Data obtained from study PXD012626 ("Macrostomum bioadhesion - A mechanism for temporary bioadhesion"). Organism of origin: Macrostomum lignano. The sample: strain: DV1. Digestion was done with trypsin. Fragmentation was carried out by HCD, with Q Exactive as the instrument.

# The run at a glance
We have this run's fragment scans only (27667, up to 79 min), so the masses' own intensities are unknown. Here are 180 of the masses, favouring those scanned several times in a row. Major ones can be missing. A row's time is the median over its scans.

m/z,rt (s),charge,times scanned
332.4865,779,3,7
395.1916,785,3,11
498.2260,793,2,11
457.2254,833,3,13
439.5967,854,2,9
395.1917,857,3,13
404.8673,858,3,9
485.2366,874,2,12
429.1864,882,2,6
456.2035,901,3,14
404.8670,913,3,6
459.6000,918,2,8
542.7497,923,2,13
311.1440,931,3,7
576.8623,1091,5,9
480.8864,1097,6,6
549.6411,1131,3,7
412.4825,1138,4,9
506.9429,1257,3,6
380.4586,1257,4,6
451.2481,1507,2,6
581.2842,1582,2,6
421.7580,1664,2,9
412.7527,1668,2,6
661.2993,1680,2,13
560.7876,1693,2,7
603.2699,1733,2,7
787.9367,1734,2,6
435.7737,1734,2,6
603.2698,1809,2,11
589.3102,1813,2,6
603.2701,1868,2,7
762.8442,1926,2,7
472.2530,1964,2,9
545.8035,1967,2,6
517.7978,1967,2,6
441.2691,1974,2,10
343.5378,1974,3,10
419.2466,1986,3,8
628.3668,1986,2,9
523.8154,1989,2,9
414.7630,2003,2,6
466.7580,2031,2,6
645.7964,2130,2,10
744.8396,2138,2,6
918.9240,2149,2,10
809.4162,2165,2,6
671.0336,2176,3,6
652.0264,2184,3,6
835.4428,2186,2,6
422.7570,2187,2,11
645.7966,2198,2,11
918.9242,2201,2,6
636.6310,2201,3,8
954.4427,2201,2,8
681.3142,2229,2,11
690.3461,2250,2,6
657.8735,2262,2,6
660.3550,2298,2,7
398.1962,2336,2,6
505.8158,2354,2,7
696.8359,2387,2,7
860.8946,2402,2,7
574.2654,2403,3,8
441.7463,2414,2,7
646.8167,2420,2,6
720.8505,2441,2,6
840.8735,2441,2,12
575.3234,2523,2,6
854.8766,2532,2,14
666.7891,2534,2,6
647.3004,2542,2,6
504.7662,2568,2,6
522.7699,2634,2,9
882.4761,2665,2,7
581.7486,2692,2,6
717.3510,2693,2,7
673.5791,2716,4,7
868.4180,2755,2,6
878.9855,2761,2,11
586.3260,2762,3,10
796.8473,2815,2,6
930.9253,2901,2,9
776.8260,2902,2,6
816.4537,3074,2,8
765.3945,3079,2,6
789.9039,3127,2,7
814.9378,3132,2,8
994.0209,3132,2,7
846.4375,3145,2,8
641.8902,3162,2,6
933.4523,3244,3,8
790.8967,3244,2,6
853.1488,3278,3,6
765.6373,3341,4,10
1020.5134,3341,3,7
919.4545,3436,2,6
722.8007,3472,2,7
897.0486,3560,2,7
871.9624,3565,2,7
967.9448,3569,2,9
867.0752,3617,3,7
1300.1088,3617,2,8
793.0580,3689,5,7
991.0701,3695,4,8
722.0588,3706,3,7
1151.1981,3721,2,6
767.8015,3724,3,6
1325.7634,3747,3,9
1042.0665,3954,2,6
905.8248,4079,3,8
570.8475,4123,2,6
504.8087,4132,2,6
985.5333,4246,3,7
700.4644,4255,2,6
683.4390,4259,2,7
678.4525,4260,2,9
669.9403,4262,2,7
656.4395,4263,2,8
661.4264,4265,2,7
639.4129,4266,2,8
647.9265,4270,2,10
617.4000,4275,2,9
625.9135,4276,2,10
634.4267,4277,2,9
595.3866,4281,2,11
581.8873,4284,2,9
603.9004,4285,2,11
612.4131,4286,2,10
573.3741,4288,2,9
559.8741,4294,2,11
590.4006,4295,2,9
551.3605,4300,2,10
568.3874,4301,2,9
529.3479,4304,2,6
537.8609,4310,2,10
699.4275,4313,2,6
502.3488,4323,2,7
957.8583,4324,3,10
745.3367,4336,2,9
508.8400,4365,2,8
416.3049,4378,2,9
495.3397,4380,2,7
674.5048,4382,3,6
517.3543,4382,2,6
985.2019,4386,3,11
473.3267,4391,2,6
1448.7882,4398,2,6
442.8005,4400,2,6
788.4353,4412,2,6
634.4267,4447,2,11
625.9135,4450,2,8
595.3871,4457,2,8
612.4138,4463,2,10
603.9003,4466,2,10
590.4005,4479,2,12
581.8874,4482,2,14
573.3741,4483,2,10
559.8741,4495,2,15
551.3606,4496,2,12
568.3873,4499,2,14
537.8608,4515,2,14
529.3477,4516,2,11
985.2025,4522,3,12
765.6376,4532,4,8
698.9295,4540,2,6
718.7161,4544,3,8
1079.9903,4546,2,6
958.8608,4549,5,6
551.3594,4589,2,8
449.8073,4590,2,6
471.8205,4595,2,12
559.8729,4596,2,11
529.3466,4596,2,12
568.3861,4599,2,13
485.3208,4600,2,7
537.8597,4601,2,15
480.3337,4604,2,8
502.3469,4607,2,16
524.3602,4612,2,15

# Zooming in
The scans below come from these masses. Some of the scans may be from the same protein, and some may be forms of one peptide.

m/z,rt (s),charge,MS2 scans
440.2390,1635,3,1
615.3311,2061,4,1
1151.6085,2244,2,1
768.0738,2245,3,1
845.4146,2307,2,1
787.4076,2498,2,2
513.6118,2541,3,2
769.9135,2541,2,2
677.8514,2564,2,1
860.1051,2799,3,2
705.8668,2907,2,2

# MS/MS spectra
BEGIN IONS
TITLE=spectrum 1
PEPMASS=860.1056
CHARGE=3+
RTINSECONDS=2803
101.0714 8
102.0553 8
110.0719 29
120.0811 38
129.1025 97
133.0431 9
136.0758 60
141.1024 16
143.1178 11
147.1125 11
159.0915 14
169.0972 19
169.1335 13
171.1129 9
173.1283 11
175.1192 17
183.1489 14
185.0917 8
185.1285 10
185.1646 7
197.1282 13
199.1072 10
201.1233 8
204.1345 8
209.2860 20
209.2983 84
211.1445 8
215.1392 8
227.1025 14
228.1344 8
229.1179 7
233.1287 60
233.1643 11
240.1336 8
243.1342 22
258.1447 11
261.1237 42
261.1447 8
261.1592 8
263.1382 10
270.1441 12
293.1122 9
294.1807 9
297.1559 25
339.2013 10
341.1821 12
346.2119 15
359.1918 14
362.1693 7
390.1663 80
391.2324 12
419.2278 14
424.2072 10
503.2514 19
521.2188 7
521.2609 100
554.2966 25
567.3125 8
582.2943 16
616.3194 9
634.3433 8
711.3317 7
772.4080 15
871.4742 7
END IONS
Best hit: [Acetyl]-SKTPAIGIDLGTTYSC[Carbamidomethyl]VGVFQHGK (confidence 0.70)
Protein: Heat shock cognate 71 kDa protein (A0A1I8I9V9), if the peptide is right
Fragment assignments: y1-18 at 129.10 | imm Y at 136.08 | imm F at 120.08 | imm H at 110.07 | y7 at 772.41 | b3 at 359.19 | b3-18 at 341.18 | b2 at 258.14 | y1 at 147.11 | imm C(cam) at 133.04 | y5 at 616.32 | imm Q at 101.07 | b2-18 at 240.13 | y2 at 204.13 | a1 at 102.06 | y8 at 871.47

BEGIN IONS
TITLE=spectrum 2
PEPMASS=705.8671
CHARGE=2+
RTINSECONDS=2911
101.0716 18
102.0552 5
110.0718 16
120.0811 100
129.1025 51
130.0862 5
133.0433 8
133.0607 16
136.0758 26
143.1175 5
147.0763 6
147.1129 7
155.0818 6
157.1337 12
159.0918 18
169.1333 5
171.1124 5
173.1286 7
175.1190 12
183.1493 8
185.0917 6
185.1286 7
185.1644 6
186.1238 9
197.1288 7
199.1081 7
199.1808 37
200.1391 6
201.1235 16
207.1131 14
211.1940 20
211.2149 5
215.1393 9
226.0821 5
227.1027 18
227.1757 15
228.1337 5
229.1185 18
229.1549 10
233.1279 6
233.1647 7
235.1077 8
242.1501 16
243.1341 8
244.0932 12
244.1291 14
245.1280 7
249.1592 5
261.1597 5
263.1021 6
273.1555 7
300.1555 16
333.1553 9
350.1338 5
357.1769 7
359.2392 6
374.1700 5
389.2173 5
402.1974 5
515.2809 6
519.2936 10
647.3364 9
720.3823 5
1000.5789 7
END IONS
Best hit: LLQDFFSGKELN (confidence 0.60)
Protein: Heat shock cognate 71 kDa protein (A0A1I8I9V9), if the peptide is right
Fragment assignments: imm F at 120.08 | a2 at 199.18 | y2-17 at 229.12 | imm Q at 101.07 | y1 at 133.06 | b2 at 227.18 | y6 at 647.34 | internal SGK at 273.16 | y3-18 at 357.18 | imm E at 102.06 | y2-18 at 228.13 | internal SGKE at 402.20

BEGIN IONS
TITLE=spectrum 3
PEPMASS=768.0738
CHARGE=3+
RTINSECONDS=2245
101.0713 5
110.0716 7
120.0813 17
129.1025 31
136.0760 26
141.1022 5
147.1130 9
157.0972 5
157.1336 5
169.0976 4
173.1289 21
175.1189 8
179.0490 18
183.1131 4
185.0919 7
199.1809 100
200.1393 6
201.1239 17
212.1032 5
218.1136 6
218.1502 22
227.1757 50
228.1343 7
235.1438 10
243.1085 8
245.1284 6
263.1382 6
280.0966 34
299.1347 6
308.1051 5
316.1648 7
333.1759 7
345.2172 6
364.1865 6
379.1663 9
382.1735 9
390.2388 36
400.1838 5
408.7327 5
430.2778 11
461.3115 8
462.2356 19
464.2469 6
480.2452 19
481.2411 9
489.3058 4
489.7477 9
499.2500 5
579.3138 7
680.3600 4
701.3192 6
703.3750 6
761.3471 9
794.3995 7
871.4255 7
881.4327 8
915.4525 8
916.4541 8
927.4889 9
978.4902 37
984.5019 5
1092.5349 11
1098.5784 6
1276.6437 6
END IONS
Best hit: LIGDSAKNQVALNPSNTVFDAK (confidence 0.99)
Protein: Heat shock cognate 71 kDa protein (A0A1I8I9V9)
Fragment assignments: a2 at 199.18 | b2 at 227.18 | y9 at 978.49 | y1-18 at 129.10 | y2 at 218.15 | y4-18 at 462.24 | y4 at 480.25 | imm F at 120.08 | y2-17 at 201.12 | y10 at 1092.53 | y9-17^2+ at 481.24 | b9 at 927.49 | y9^2+ at 489.75 | y1 at 147.11 | y8 at 881.43 | internal NQ at 243.11 | y7 at 794.40 | y5 at 579.31 | y3 at 333.18 | internal PS at 185.09 | internal QV at 228.13 | b9^2+ at 464.25 | y2-18 at 200.14 | y12 at 1276.64 | internal NPS at 299.13 | internal NP at 212.10 | internal PSNTV at 499.25 | internal PSNT at 400.18 | imm Q at 101.07 | internal PS-28 at 157.10 | y6 at 680.36

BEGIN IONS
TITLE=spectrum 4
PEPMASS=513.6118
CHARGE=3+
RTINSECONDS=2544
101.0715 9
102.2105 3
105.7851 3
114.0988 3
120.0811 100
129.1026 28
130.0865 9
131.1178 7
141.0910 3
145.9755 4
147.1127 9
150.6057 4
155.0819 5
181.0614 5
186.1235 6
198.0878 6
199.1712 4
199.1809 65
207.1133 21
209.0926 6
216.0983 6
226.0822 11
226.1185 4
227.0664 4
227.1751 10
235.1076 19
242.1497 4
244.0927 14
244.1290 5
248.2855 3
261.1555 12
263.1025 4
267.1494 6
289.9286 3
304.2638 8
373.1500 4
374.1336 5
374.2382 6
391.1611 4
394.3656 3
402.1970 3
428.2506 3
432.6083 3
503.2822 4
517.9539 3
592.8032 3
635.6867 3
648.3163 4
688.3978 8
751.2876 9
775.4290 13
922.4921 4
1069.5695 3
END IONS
Best hit: LLQDFFSGKELNK (confidence 0.99)
Protein: Heat shock cognate 71 kDa protein (A0A1I8I9V9)
Fragment assignments: imm F at 120.08 | a2 at 199.18 | y1-18 at 129.10 | internal FS-28 at 207.11 | internal FS at 235.11 | internal QD at 244.09 | y7 at 775.43 | y2 at 261.16 | b2 at 227.18 | y1 at 147.11 | y1-17 at 130.09 | imm Q at 101.07 | y6 at 688.40 | internal GK at 186.12 | y3 at 374.24 | internal QD-28 at 216.10 | y2-17 at 244.13 | y4 at 503.28 | internal DF at 263.10 | y11-17^2+ at 648.32 | y8 at 922.49 | internal LQ at 242.15 | internal QDF at 391.16 | internal SGKE at 402.20 | y10^2+ at 592.80 | y9 at 1069.57 | internal GKEL at 428.25

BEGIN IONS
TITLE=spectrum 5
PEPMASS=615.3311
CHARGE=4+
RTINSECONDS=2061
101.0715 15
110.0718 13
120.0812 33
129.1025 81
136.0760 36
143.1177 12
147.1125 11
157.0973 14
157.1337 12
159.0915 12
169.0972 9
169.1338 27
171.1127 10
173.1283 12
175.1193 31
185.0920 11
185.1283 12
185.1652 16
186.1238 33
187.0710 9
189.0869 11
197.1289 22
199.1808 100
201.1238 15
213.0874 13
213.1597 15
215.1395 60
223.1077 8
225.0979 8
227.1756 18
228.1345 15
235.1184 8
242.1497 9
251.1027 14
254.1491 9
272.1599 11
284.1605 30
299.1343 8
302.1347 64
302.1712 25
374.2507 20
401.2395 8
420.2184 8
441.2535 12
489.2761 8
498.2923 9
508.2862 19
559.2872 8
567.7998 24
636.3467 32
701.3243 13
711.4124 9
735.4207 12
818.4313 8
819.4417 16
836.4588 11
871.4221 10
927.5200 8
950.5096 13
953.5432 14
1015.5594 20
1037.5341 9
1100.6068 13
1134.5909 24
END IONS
Relative to scan 3, the neutral mass is about 156.10 Da heavier. The peaks in common include scan 3's b2. Moved by the same mass: scan 3's y2 to 374.25 (y3 here), y3 to 489.28 (y4 here), y4 to 636.35 (y5 here), y5 to 735.42 (y6 here), y6 to 836.46 (y7 here).
Best hit: LIGDSAKNQVALNPSNTVFDAKR (confidence 0.90)
Protein: Heat shock cognate 71 kDa protein (A0A1I8I9V9)
Fragment assignments: a2 at 199.18 | imm F at 120.08 | y5 at 636.35 | y1 at 175.12 | y10 at 1134.59 | y10^2+ at 567.80 | y3 at 374.25 | b2 at 227.18 | y7-17 at 819.44 | imm Q at 101.07 | y8 at 950.51 | y6 at 735.42 | y7 at 836.46 | y9 at 1037.53 | y10-17^2+ at 559.29 | y4 at 489.28 | internal NPS at 299.13

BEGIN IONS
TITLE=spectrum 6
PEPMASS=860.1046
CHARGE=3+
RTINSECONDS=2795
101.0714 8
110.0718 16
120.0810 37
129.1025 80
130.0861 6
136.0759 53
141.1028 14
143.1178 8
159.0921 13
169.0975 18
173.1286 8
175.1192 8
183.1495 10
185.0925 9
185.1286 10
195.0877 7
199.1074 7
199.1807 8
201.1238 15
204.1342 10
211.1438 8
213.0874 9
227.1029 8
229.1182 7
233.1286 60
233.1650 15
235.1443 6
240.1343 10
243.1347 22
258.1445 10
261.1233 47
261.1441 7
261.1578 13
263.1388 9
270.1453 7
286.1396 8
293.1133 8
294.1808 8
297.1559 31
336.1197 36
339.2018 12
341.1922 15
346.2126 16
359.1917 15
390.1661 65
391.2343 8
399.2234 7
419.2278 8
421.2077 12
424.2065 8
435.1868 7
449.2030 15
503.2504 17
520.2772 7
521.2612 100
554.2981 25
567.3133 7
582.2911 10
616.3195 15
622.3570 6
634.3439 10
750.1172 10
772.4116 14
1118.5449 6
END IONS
Best hit: [Acetyl]-SKTPAIGIDLGTTYSC[Carbamidomethyl]VGVFQHGK (confidence 0.90)
Protein: Heat shock cognate 71 kDa protein (A0A1I8I9V9)
Fragment assignments: y1-18 at 129.10 | imm Y at 136.08 | imm F at 120.08 | imm H at 110.07 | y3 at 341.19 | b3 at 359.19 | y5 at 616.32 | y7 at 772.41 | b2 at 258.14 | y2 at 204.13 | b2-18 at 240.13 | imm Q at 101.07 | y1-17 at 130.09 | b6-18 at 622.36 | y10 at 1118.54

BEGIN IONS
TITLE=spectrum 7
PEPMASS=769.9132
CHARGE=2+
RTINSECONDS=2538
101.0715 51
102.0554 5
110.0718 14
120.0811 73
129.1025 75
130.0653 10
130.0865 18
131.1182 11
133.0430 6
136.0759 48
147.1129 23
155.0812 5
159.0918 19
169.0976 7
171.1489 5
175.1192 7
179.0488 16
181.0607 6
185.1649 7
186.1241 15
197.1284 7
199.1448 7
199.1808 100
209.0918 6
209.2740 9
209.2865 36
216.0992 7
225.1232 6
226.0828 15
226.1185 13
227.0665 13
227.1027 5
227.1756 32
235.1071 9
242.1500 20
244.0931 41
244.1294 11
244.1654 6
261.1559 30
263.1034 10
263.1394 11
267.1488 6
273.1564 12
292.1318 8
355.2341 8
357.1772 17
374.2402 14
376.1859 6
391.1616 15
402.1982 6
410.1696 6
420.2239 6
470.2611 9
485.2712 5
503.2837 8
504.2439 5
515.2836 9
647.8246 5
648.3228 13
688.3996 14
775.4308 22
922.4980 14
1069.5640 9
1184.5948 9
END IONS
Same neutral mass as scan 4, in a different charge state and at about the same time. Shared peaks include that scan's y1, y2, y3, y4, y6, y7, y8 and y9.
Best hit: LLQDFFSGKELNK (confidence 0.99)
Protein: Heat shock cognate 71 kDa protein (A0A1I8I9V9)
Fragment assignments: a2 at 199.18 | y1-18 at 129.10 | imm F at 120.08 | imm Q at 101.07 | internal QD at 244.09 | b2 at 227.18 | y2 at 261.16 | y1 at 147.11 | y7 at 775.43 | internal LQ at 242.15 | y1-17 at 130.09 | internal LQD at 357.18 | internal QDF at 391.16 | internal GK at 186.12 | y8 at 922.50 | y6 at 688.40 | y3 at 374.24 | y11-17^2+ at 648.32 | internal SGK at 273.16 | y2-17 at 244.13 | internal DF at 263.10 | internal FS at 235.11 | y10 at 1184.59 | y9 at 1069.56 | b4 at 470.26 | b3 at 355.23 | y4 at 503.28 | internal FSG at 292.13 | internal QD-28 at 216.10 | internal DFF at 410.17 | internal SGKE at 402.20 | internal FSGK at 420.22 | y11-18^2+ at 647.82 | y4-18 at 485.27 | imm E at 102.06 | internal LQDF at 504.24

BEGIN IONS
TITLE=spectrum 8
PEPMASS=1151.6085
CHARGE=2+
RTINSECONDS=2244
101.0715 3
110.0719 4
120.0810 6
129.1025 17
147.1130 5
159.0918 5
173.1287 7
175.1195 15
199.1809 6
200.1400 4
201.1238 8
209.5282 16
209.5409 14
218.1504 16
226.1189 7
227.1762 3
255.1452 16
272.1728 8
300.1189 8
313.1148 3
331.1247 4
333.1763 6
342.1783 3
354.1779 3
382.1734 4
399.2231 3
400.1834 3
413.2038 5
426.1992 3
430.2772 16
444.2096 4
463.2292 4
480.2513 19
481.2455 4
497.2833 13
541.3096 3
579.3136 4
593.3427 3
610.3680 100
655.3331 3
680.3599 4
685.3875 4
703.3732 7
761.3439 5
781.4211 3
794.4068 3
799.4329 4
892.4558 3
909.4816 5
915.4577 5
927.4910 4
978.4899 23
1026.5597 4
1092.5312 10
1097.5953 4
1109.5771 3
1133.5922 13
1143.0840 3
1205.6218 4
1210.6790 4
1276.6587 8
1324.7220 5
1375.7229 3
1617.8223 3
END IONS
Same neutral mass as scan 3, at another charge and at about the same time. The peaks in common include scan 3's y3, y4, y5, y6, y7, y9, y10 and y12.
Best hit: LIGDSAKNQVALNPSNTVFDAK (confidence 0.99)
Protein: Heat shock cognate 71 kDa protein (A0A1I8I9V9)
Fragment assignments: y9 at 978.49 | y4 at 480.25 | y1-18 at 129.10 | y2 at 218.15 | y10 at 1092.53 | y2-17 at 201.12 | y12 at 1276.66 | a2 at 199.18 | y3 at 333.18 | imm F at 120.08 | b13 at 1324.72 | b9-18 at 909.48 | y1 at 147.11 | y11 at 1205.62 | y5 at 579.31 | b10 at 1026.56 | y2-18 at 200.14 | b12 at 1210.68 | y6 at 680.36 | b8 at 799.43 | b9 at 927.49 | b7 at 685.39 | b11 at 1097.60 | internal GDSA at 331.12 | imm Q at 101.07 | precursor-17^2+ at 1143.08 | b8-18 at 781.42 | y13 at 1375.72 | y7 at 794.41 | b2 at 227.18 | internal PSNT at 400.18 | b4 at 399.22 | y15 at 1617.82 | internal NQV at 342.18

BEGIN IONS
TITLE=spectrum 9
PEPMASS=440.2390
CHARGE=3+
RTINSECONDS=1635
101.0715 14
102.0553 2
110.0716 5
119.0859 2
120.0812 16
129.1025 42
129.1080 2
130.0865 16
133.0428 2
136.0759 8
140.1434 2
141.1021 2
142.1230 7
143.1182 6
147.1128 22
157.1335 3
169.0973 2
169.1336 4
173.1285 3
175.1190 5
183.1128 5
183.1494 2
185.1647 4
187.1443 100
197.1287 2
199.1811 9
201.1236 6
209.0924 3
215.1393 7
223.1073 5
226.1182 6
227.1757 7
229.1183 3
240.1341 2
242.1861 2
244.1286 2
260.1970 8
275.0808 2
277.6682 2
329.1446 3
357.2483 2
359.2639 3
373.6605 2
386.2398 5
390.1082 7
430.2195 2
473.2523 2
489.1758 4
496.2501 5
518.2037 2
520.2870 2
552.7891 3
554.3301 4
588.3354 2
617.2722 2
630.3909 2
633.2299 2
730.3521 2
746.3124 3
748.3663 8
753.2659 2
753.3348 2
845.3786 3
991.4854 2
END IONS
Best hit: TILDKC[Carbamidomethyl]NDVIK (confidence 0.99)
Protein: Heat shock cognate 71 kDa protein (A0A1I8I9V9)
Fragment assignments: a2 at 187.14 | y1-18 at 129.10 | y1 at 147.11 | y1-17 at 130.09 | internal IL-28 at 199.18 | y2 at 260.20 | y6 at 748.37 | b2 at 215.14 | internal IL at 227.18 | internal C[Carbamidomethyl]ND at 390.11 | internal LD-28 at 201.12 | y8^2+ at 496.25 | internal C[Carbamidomethyl]NDV at 489.18 | y9^2+ at 552.79 | internal LD at 229.12 | y3 at 359.26 | internal NDV at 329.14 | internal DK at 244.13 | b2-18 at 197.13 | y5 at 588.34 | y7-17^2+ at 430.22 | internal DKC[Carbamidomethyl]N at 518.20 | y8 at 991.49 | internal C[Carbamidomethyl]N at 275.08 | y2-18 at 242.19 | y6-18 at 730.35 | imm C(cam) at 133.04

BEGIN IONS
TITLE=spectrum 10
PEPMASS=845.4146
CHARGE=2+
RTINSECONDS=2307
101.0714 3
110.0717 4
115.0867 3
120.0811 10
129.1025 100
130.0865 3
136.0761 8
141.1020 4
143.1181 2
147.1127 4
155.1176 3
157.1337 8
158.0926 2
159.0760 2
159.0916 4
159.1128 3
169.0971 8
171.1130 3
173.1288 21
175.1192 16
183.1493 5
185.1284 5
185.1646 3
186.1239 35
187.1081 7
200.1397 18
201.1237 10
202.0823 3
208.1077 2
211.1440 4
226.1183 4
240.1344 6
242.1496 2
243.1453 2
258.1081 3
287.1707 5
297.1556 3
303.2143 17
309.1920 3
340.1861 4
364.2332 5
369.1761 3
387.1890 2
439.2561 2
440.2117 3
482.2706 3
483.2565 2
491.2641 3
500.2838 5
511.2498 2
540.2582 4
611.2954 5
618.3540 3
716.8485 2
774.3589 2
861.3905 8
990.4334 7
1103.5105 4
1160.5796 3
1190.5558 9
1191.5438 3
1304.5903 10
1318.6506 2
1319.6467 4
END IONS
Best hit: VSAKNSLESYAFSMR (confidence 0.99)
Protein: Heat shock cognate 71 kDa protein (A0A1I8I9V9)
Fragment assignments: y1 at 175.12 | y11 at 1304.59 | imm F at 120.08 | y10 at 1190.56 | b2-18 at 169.10 | y7 at 861.39 | imm Y at 136.08 | b2 at 187.11 | y8 at 990.43 | b3-18 at 240.13 | b5 at 500.28 | y5 at 611.30 | internal SAK at 287.17 | y9 at 1103.51 | y4 at 540.26 | a2 at 159.11 | b5-18 at 482.27 | y12^2+ at 716.85 | y1-17 at 158.09 | b5-17 at 483.26 | y6 at 774.36

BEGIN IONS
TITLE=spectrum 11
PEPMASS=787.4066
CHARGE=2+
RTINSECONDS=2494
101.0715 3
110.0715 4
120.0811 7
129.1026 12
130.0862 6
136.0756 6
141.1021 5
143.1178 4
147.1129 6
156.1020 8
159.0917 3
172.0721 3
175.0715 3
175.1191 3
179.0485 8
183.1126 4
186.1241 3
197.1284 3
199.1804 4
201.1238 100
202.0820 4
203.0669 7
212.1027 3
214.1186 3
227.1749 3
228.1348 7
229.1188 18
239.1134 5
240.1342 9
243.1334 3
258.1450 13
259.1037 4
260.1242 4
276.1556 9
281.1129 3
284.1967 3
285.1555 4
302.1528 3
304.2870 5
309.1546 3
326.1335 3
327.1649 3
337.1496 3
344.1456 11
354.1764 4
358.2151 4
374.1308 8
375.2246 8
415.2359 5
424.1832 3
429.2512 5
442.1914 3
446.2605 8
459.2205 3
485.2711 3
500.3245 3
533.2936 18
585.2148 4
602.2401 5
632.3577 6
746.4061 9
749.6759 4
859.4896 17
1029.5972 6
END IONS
Best hit: DIDSNGILNVSAVEK (confidence 0.99)
Protein: Heat shock cognate 71 kDa protein (A0A1I8I9V9)
Fragment assignments: a2 at 201.12 | y5 at 533.29 | b2 at 229.12 | y8 at 859.49 | y2-18 at 258.15 | y1-18 at 129.10 | b3 at 344.15 | y7 at 746.41 | y2 at 276.16 | internal DSNG at 374.13 | y3 at 375.22 | y4 at 446.26 | internal LN at 228.13 | internal DS at 203.07 | y1 at 147.11 | y10 at 1029.60 | y1-17 at 130.09 | y6 at 632.36 | b6 at 602.24 | internal SNG at 259.10 | internal SN at 202.08 | b6-17 at 585.21 | internal IL-28 at 199.18 | internal NGI at 285.16 | internal DS-28 at 175.07 | internal NV-28 at 186.12 | b3-18 at 326.13 | internal IL at 227.17 | internal GIL at 284.20 | internal NV at 214.12 | internal NG at 172.07

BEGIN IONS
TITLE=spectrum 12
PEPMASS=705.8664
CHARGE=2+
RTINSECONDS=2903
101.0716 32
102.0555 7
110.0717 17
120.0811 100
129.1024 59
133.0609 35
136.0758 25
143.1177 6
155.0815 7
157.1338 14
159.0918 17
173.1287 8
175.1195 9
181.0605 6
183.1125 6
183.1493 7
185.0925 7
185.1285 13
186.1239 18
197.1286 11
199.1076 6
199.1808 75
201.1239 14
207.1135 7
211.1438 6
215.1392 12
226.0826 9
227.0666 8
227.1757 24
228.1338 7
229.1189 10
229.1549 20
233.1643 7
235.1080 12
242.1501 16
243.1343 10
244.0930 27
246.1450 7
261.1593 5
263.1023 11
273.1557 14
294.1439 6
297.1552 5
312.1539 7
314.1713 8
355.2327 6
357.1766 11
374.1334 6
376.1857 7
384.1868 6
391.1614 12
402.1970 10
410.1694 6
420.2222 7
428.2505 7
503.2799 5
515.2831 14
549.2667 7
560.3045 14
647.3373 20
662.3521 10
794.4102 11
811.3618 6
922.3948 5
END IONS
Compared with scan 7, this peptide measures about 128.09 Da lighter. The peaks in common include scan 7's b2 and b3. Moved by the same mass: that scan's y2 to 133.06 (y1 here), y3 to 246.15 (y2 here), y6 to 560.30 (y5 here), y7 to 647.34 (y6 here), y8 to 794.41 (y7 here).
Best hit: LLQDFFSGKELN (confidence 0.99)
Protein: Heat shock cognate 71 kDa protein (A0A1I8I9V9)
Fragment assignments: imm F at 120.08 | a2 at 199.18 | y1 at 133.06 | imm Q at 101.07 | b2 at 227.18 | y6 at 647.34 | internal SGK at 273.16 | y5 at 560.30 | internal QDF at 391.16 | y3-18 at 357.18 | y7 at 794.41 | internal SGKE at 402.20 | y2-17 at 229.12 | imm E at 102.06 | y2 at 246.15 | internal GKEL at 428.25 | y2-18 at 228.13 | internal FSGK at 420.22 | b3 at 355.23 | internal DFF at 410.17 | y4 at 503.28

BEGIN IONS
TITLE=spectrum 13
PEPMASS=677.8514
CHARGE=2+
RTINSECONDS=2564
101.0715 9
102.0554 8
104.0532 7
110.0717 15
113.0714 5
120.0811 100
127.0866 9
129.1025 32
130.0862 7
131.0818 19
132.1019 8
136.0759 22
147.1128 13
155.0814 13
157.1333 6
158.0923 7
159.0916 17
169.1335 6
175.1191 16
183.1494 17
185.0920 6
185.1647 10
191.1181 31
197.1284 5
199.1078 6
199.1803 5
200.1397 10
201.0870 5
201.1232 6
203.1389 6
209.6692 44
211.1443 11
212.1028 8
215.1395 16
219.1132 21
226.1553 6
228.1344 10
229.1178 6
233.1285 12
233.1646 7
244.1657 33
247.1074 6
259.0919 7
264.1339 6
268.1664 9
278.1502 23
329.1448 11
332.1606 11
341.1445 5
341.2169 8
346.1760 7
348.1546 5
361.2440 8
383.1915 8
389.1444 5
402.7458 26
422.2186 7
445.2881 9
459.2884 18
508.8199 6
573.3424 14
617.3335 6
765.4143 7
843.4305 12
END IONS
Best hit: FAEEISSMVLTK (confidence 0.60)
Protein: Heat shock cognate 71 kDa protein (A0A1I8I9V9), if the peptide is right
Fragment assignments: imm F at 120.08 | y1-18 at 129.10 | a2 at 191.12 | b2 at 219.11 | y5-18 at 573.34 | y1 at 147.11 | y3 at 361.24 | imm E at 102.06 | y7 at 765.41 | y1-17 at 130.09 | imm M at 104.05 | b3 at 348.15

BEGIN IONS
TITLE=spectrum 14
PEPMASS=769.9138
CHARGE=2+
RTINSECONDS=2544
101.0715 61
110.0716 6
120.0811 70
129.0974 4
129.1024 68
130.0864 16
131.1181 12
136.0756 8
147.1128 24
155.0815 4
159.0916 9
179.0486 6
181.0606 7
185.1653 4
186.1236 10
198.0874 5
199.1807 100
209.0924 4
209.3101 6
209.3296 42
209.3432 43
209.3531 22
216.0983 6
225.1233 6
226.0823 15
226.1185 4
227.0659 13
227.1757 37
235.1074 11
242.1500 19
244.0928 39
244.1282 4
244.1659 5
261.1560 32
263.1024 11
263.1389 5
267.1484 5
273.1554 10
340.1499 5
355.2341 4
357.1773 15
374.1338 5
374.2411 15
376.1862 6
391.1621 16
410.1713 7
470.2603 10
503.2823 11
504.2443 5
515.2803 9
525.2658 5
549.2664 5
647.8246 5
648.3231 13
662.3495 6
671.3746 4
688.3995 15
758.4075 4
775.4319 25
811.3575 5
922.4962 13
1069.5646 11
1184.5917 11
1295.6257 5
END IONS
Same neutral mass as scan 4, in a different charge state and at about the same time. The peaks in common include scan 4's y1, y2, y3, y4, y6, y7, y8 and y9.
Best hit: LLQDFFSGKELNK (confidence 0.99)
Protein: Heat shock cognate 71 kDa protein (A0A1I8I9V9)
Fragment assignments: a2 at 199.18 | imm F at 120.08 | y1-18 at 129.10 | imm Q at 101.07 | internal QD at 244.09 | b2 at 227.18 | y2 at 261.16 | y7 at 775.43 | y1 at 147.11 | internal LQ at 242.15 | y1-17 at 130.09 | internal QDF at 391.16 | internal LQD at 357.18 | y6 at 688.40 | y3 at 374.24 | y11-17^2+ at 648.32 | y8 at 922.50 | internal FS at 235.11 | y10 at 1184.59 | y4 at 503.28 | internal DF at 263.10 | y9 at 1069.56 | internal GK at 186.12 | internal SGK at 273.16 | b4 at 470.26 | internal DFF at 410.17 | internal QD-28 at 216.10 | y11-17 at 1295.63 | y11-18^2+ at 647.82 | internal LQDF at 504.24 | y6-17 at 671.37 | b3 at 355.23 | y2-17 at 244.13 | y7-17 at 758.41

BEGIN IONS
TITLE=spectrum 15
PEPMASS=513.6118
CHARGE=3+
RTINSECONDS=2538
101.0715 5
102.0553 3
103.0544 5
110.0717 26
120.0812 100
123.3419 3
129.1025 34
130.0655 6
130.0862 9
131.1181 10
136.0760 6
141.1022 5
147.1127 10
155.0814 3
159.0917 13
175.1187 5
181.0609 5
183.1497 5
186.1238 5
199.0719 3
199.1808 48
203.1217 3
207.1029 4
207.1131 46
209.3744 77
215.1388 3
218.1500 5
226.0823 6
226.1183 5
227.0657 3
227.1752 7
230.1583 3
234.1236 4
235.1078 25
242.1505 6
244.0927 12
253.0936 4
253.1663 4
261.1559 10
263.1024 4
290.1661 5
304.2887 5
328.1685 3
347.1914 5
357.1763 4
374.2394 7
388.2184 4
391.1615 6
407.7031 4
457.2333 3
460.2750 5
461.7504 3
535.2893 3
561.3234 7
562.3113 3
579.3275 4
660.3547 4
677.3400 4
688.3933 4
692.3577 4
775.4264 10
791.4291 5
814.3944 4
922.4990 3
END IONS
Same precursor as scan 4 and at about the same time. Shared peaks include scan 4's b2, y1, y2, y3, y6, y7 and y8.
Best hit: LLQDFFSGKELNK (confidence 0.99)
Protein: Heat shock cognate 71 kDa protein (A0A1I8I9V9)
Fragment assignments: imm F at 120.08 | a2 at 199.18 | y1-18 at 129.10 | y1 at 147.11 | y7 at 775.43 | y2 at 261.16 | y1-17 at 130.09 | y3 at 374.24 | b2 at 227.18 | internal QDF at 391.16 | imm Q at 101.07 | internal LQD at 357.18 | y7^2+ at 388.22 | y6 at 688.39 | imm E at 102.06 | y8 at 922.50 | y9^2+ at 535.29 | y8^2+ at 461.75

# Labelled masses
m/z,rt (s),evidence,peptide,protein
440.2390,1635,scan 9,TILDKC[Carbamidomethyl]NDVIK,Heat shock cognate 71 kDa protein (A0A1I8I9V9)
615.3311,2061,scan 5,LIGDSAKNQVALNPSNTVFDAKR,Heat shock cognate 71 kDa protein (A0A1I8I9V9)
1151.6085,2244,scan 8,LIGDSAKNQVALNPSNTVFDAK,Heat shock cognate 71 kDa protein (A0A1I8I9V9)
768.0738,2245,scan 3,LIGDSAKNQVALNPSNTVFDAK,Heat shock cognate 71 kDa protein (A0A1I8I9V9)
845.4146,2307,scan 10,VSAKNSLESYAFSMR,Heat shock cognate 71 kDa protein (A0A1I8I9V9)
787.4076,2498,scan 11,DIDSNGILNVSAVEK,Heat shock cognate 71 kDa protein (A0A1I8I9V9)
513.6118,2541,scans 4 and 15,LLQDFFSGKELNK,Heat shock cognate 71 kDa protein (A0A1I8I9V9)
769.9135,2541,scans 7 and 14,LLQDFFSGKELNK,Heat shock cognate 71 kDa protein (A0A1I8I9V9)
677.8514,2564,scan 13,FAEEISSMVLTK (uncertain),"Heat shock cognate 71 kDa protein (A0A1I8I9V9), if the peptide is right"
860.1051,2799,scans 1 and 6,[Acetyl]-SKTPAIGIDLGTTYSC[Carbamidomethyl]VGVFQHGK,Heat shock cognate 71 kDa protein (A0A1I8I9V9)
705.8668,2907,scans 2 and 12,LLQDFFSGKELN,Heat shock cognate 71 kDa protein (A0A1I8I9V9)

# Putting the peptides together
- Scans 3, 4, 5, 6, 7, 8, 9, 10, 11, 12, 14 and 15: 8 peptides of Heat shock cognate 71 kDa protein (A0A1I8I9V9). These scans cover residues 2-25, 50-72, 349-361, 479-493, 536-550 and 569-579 of its 659 residues. Scans 1, 2 and 13 may belong here too.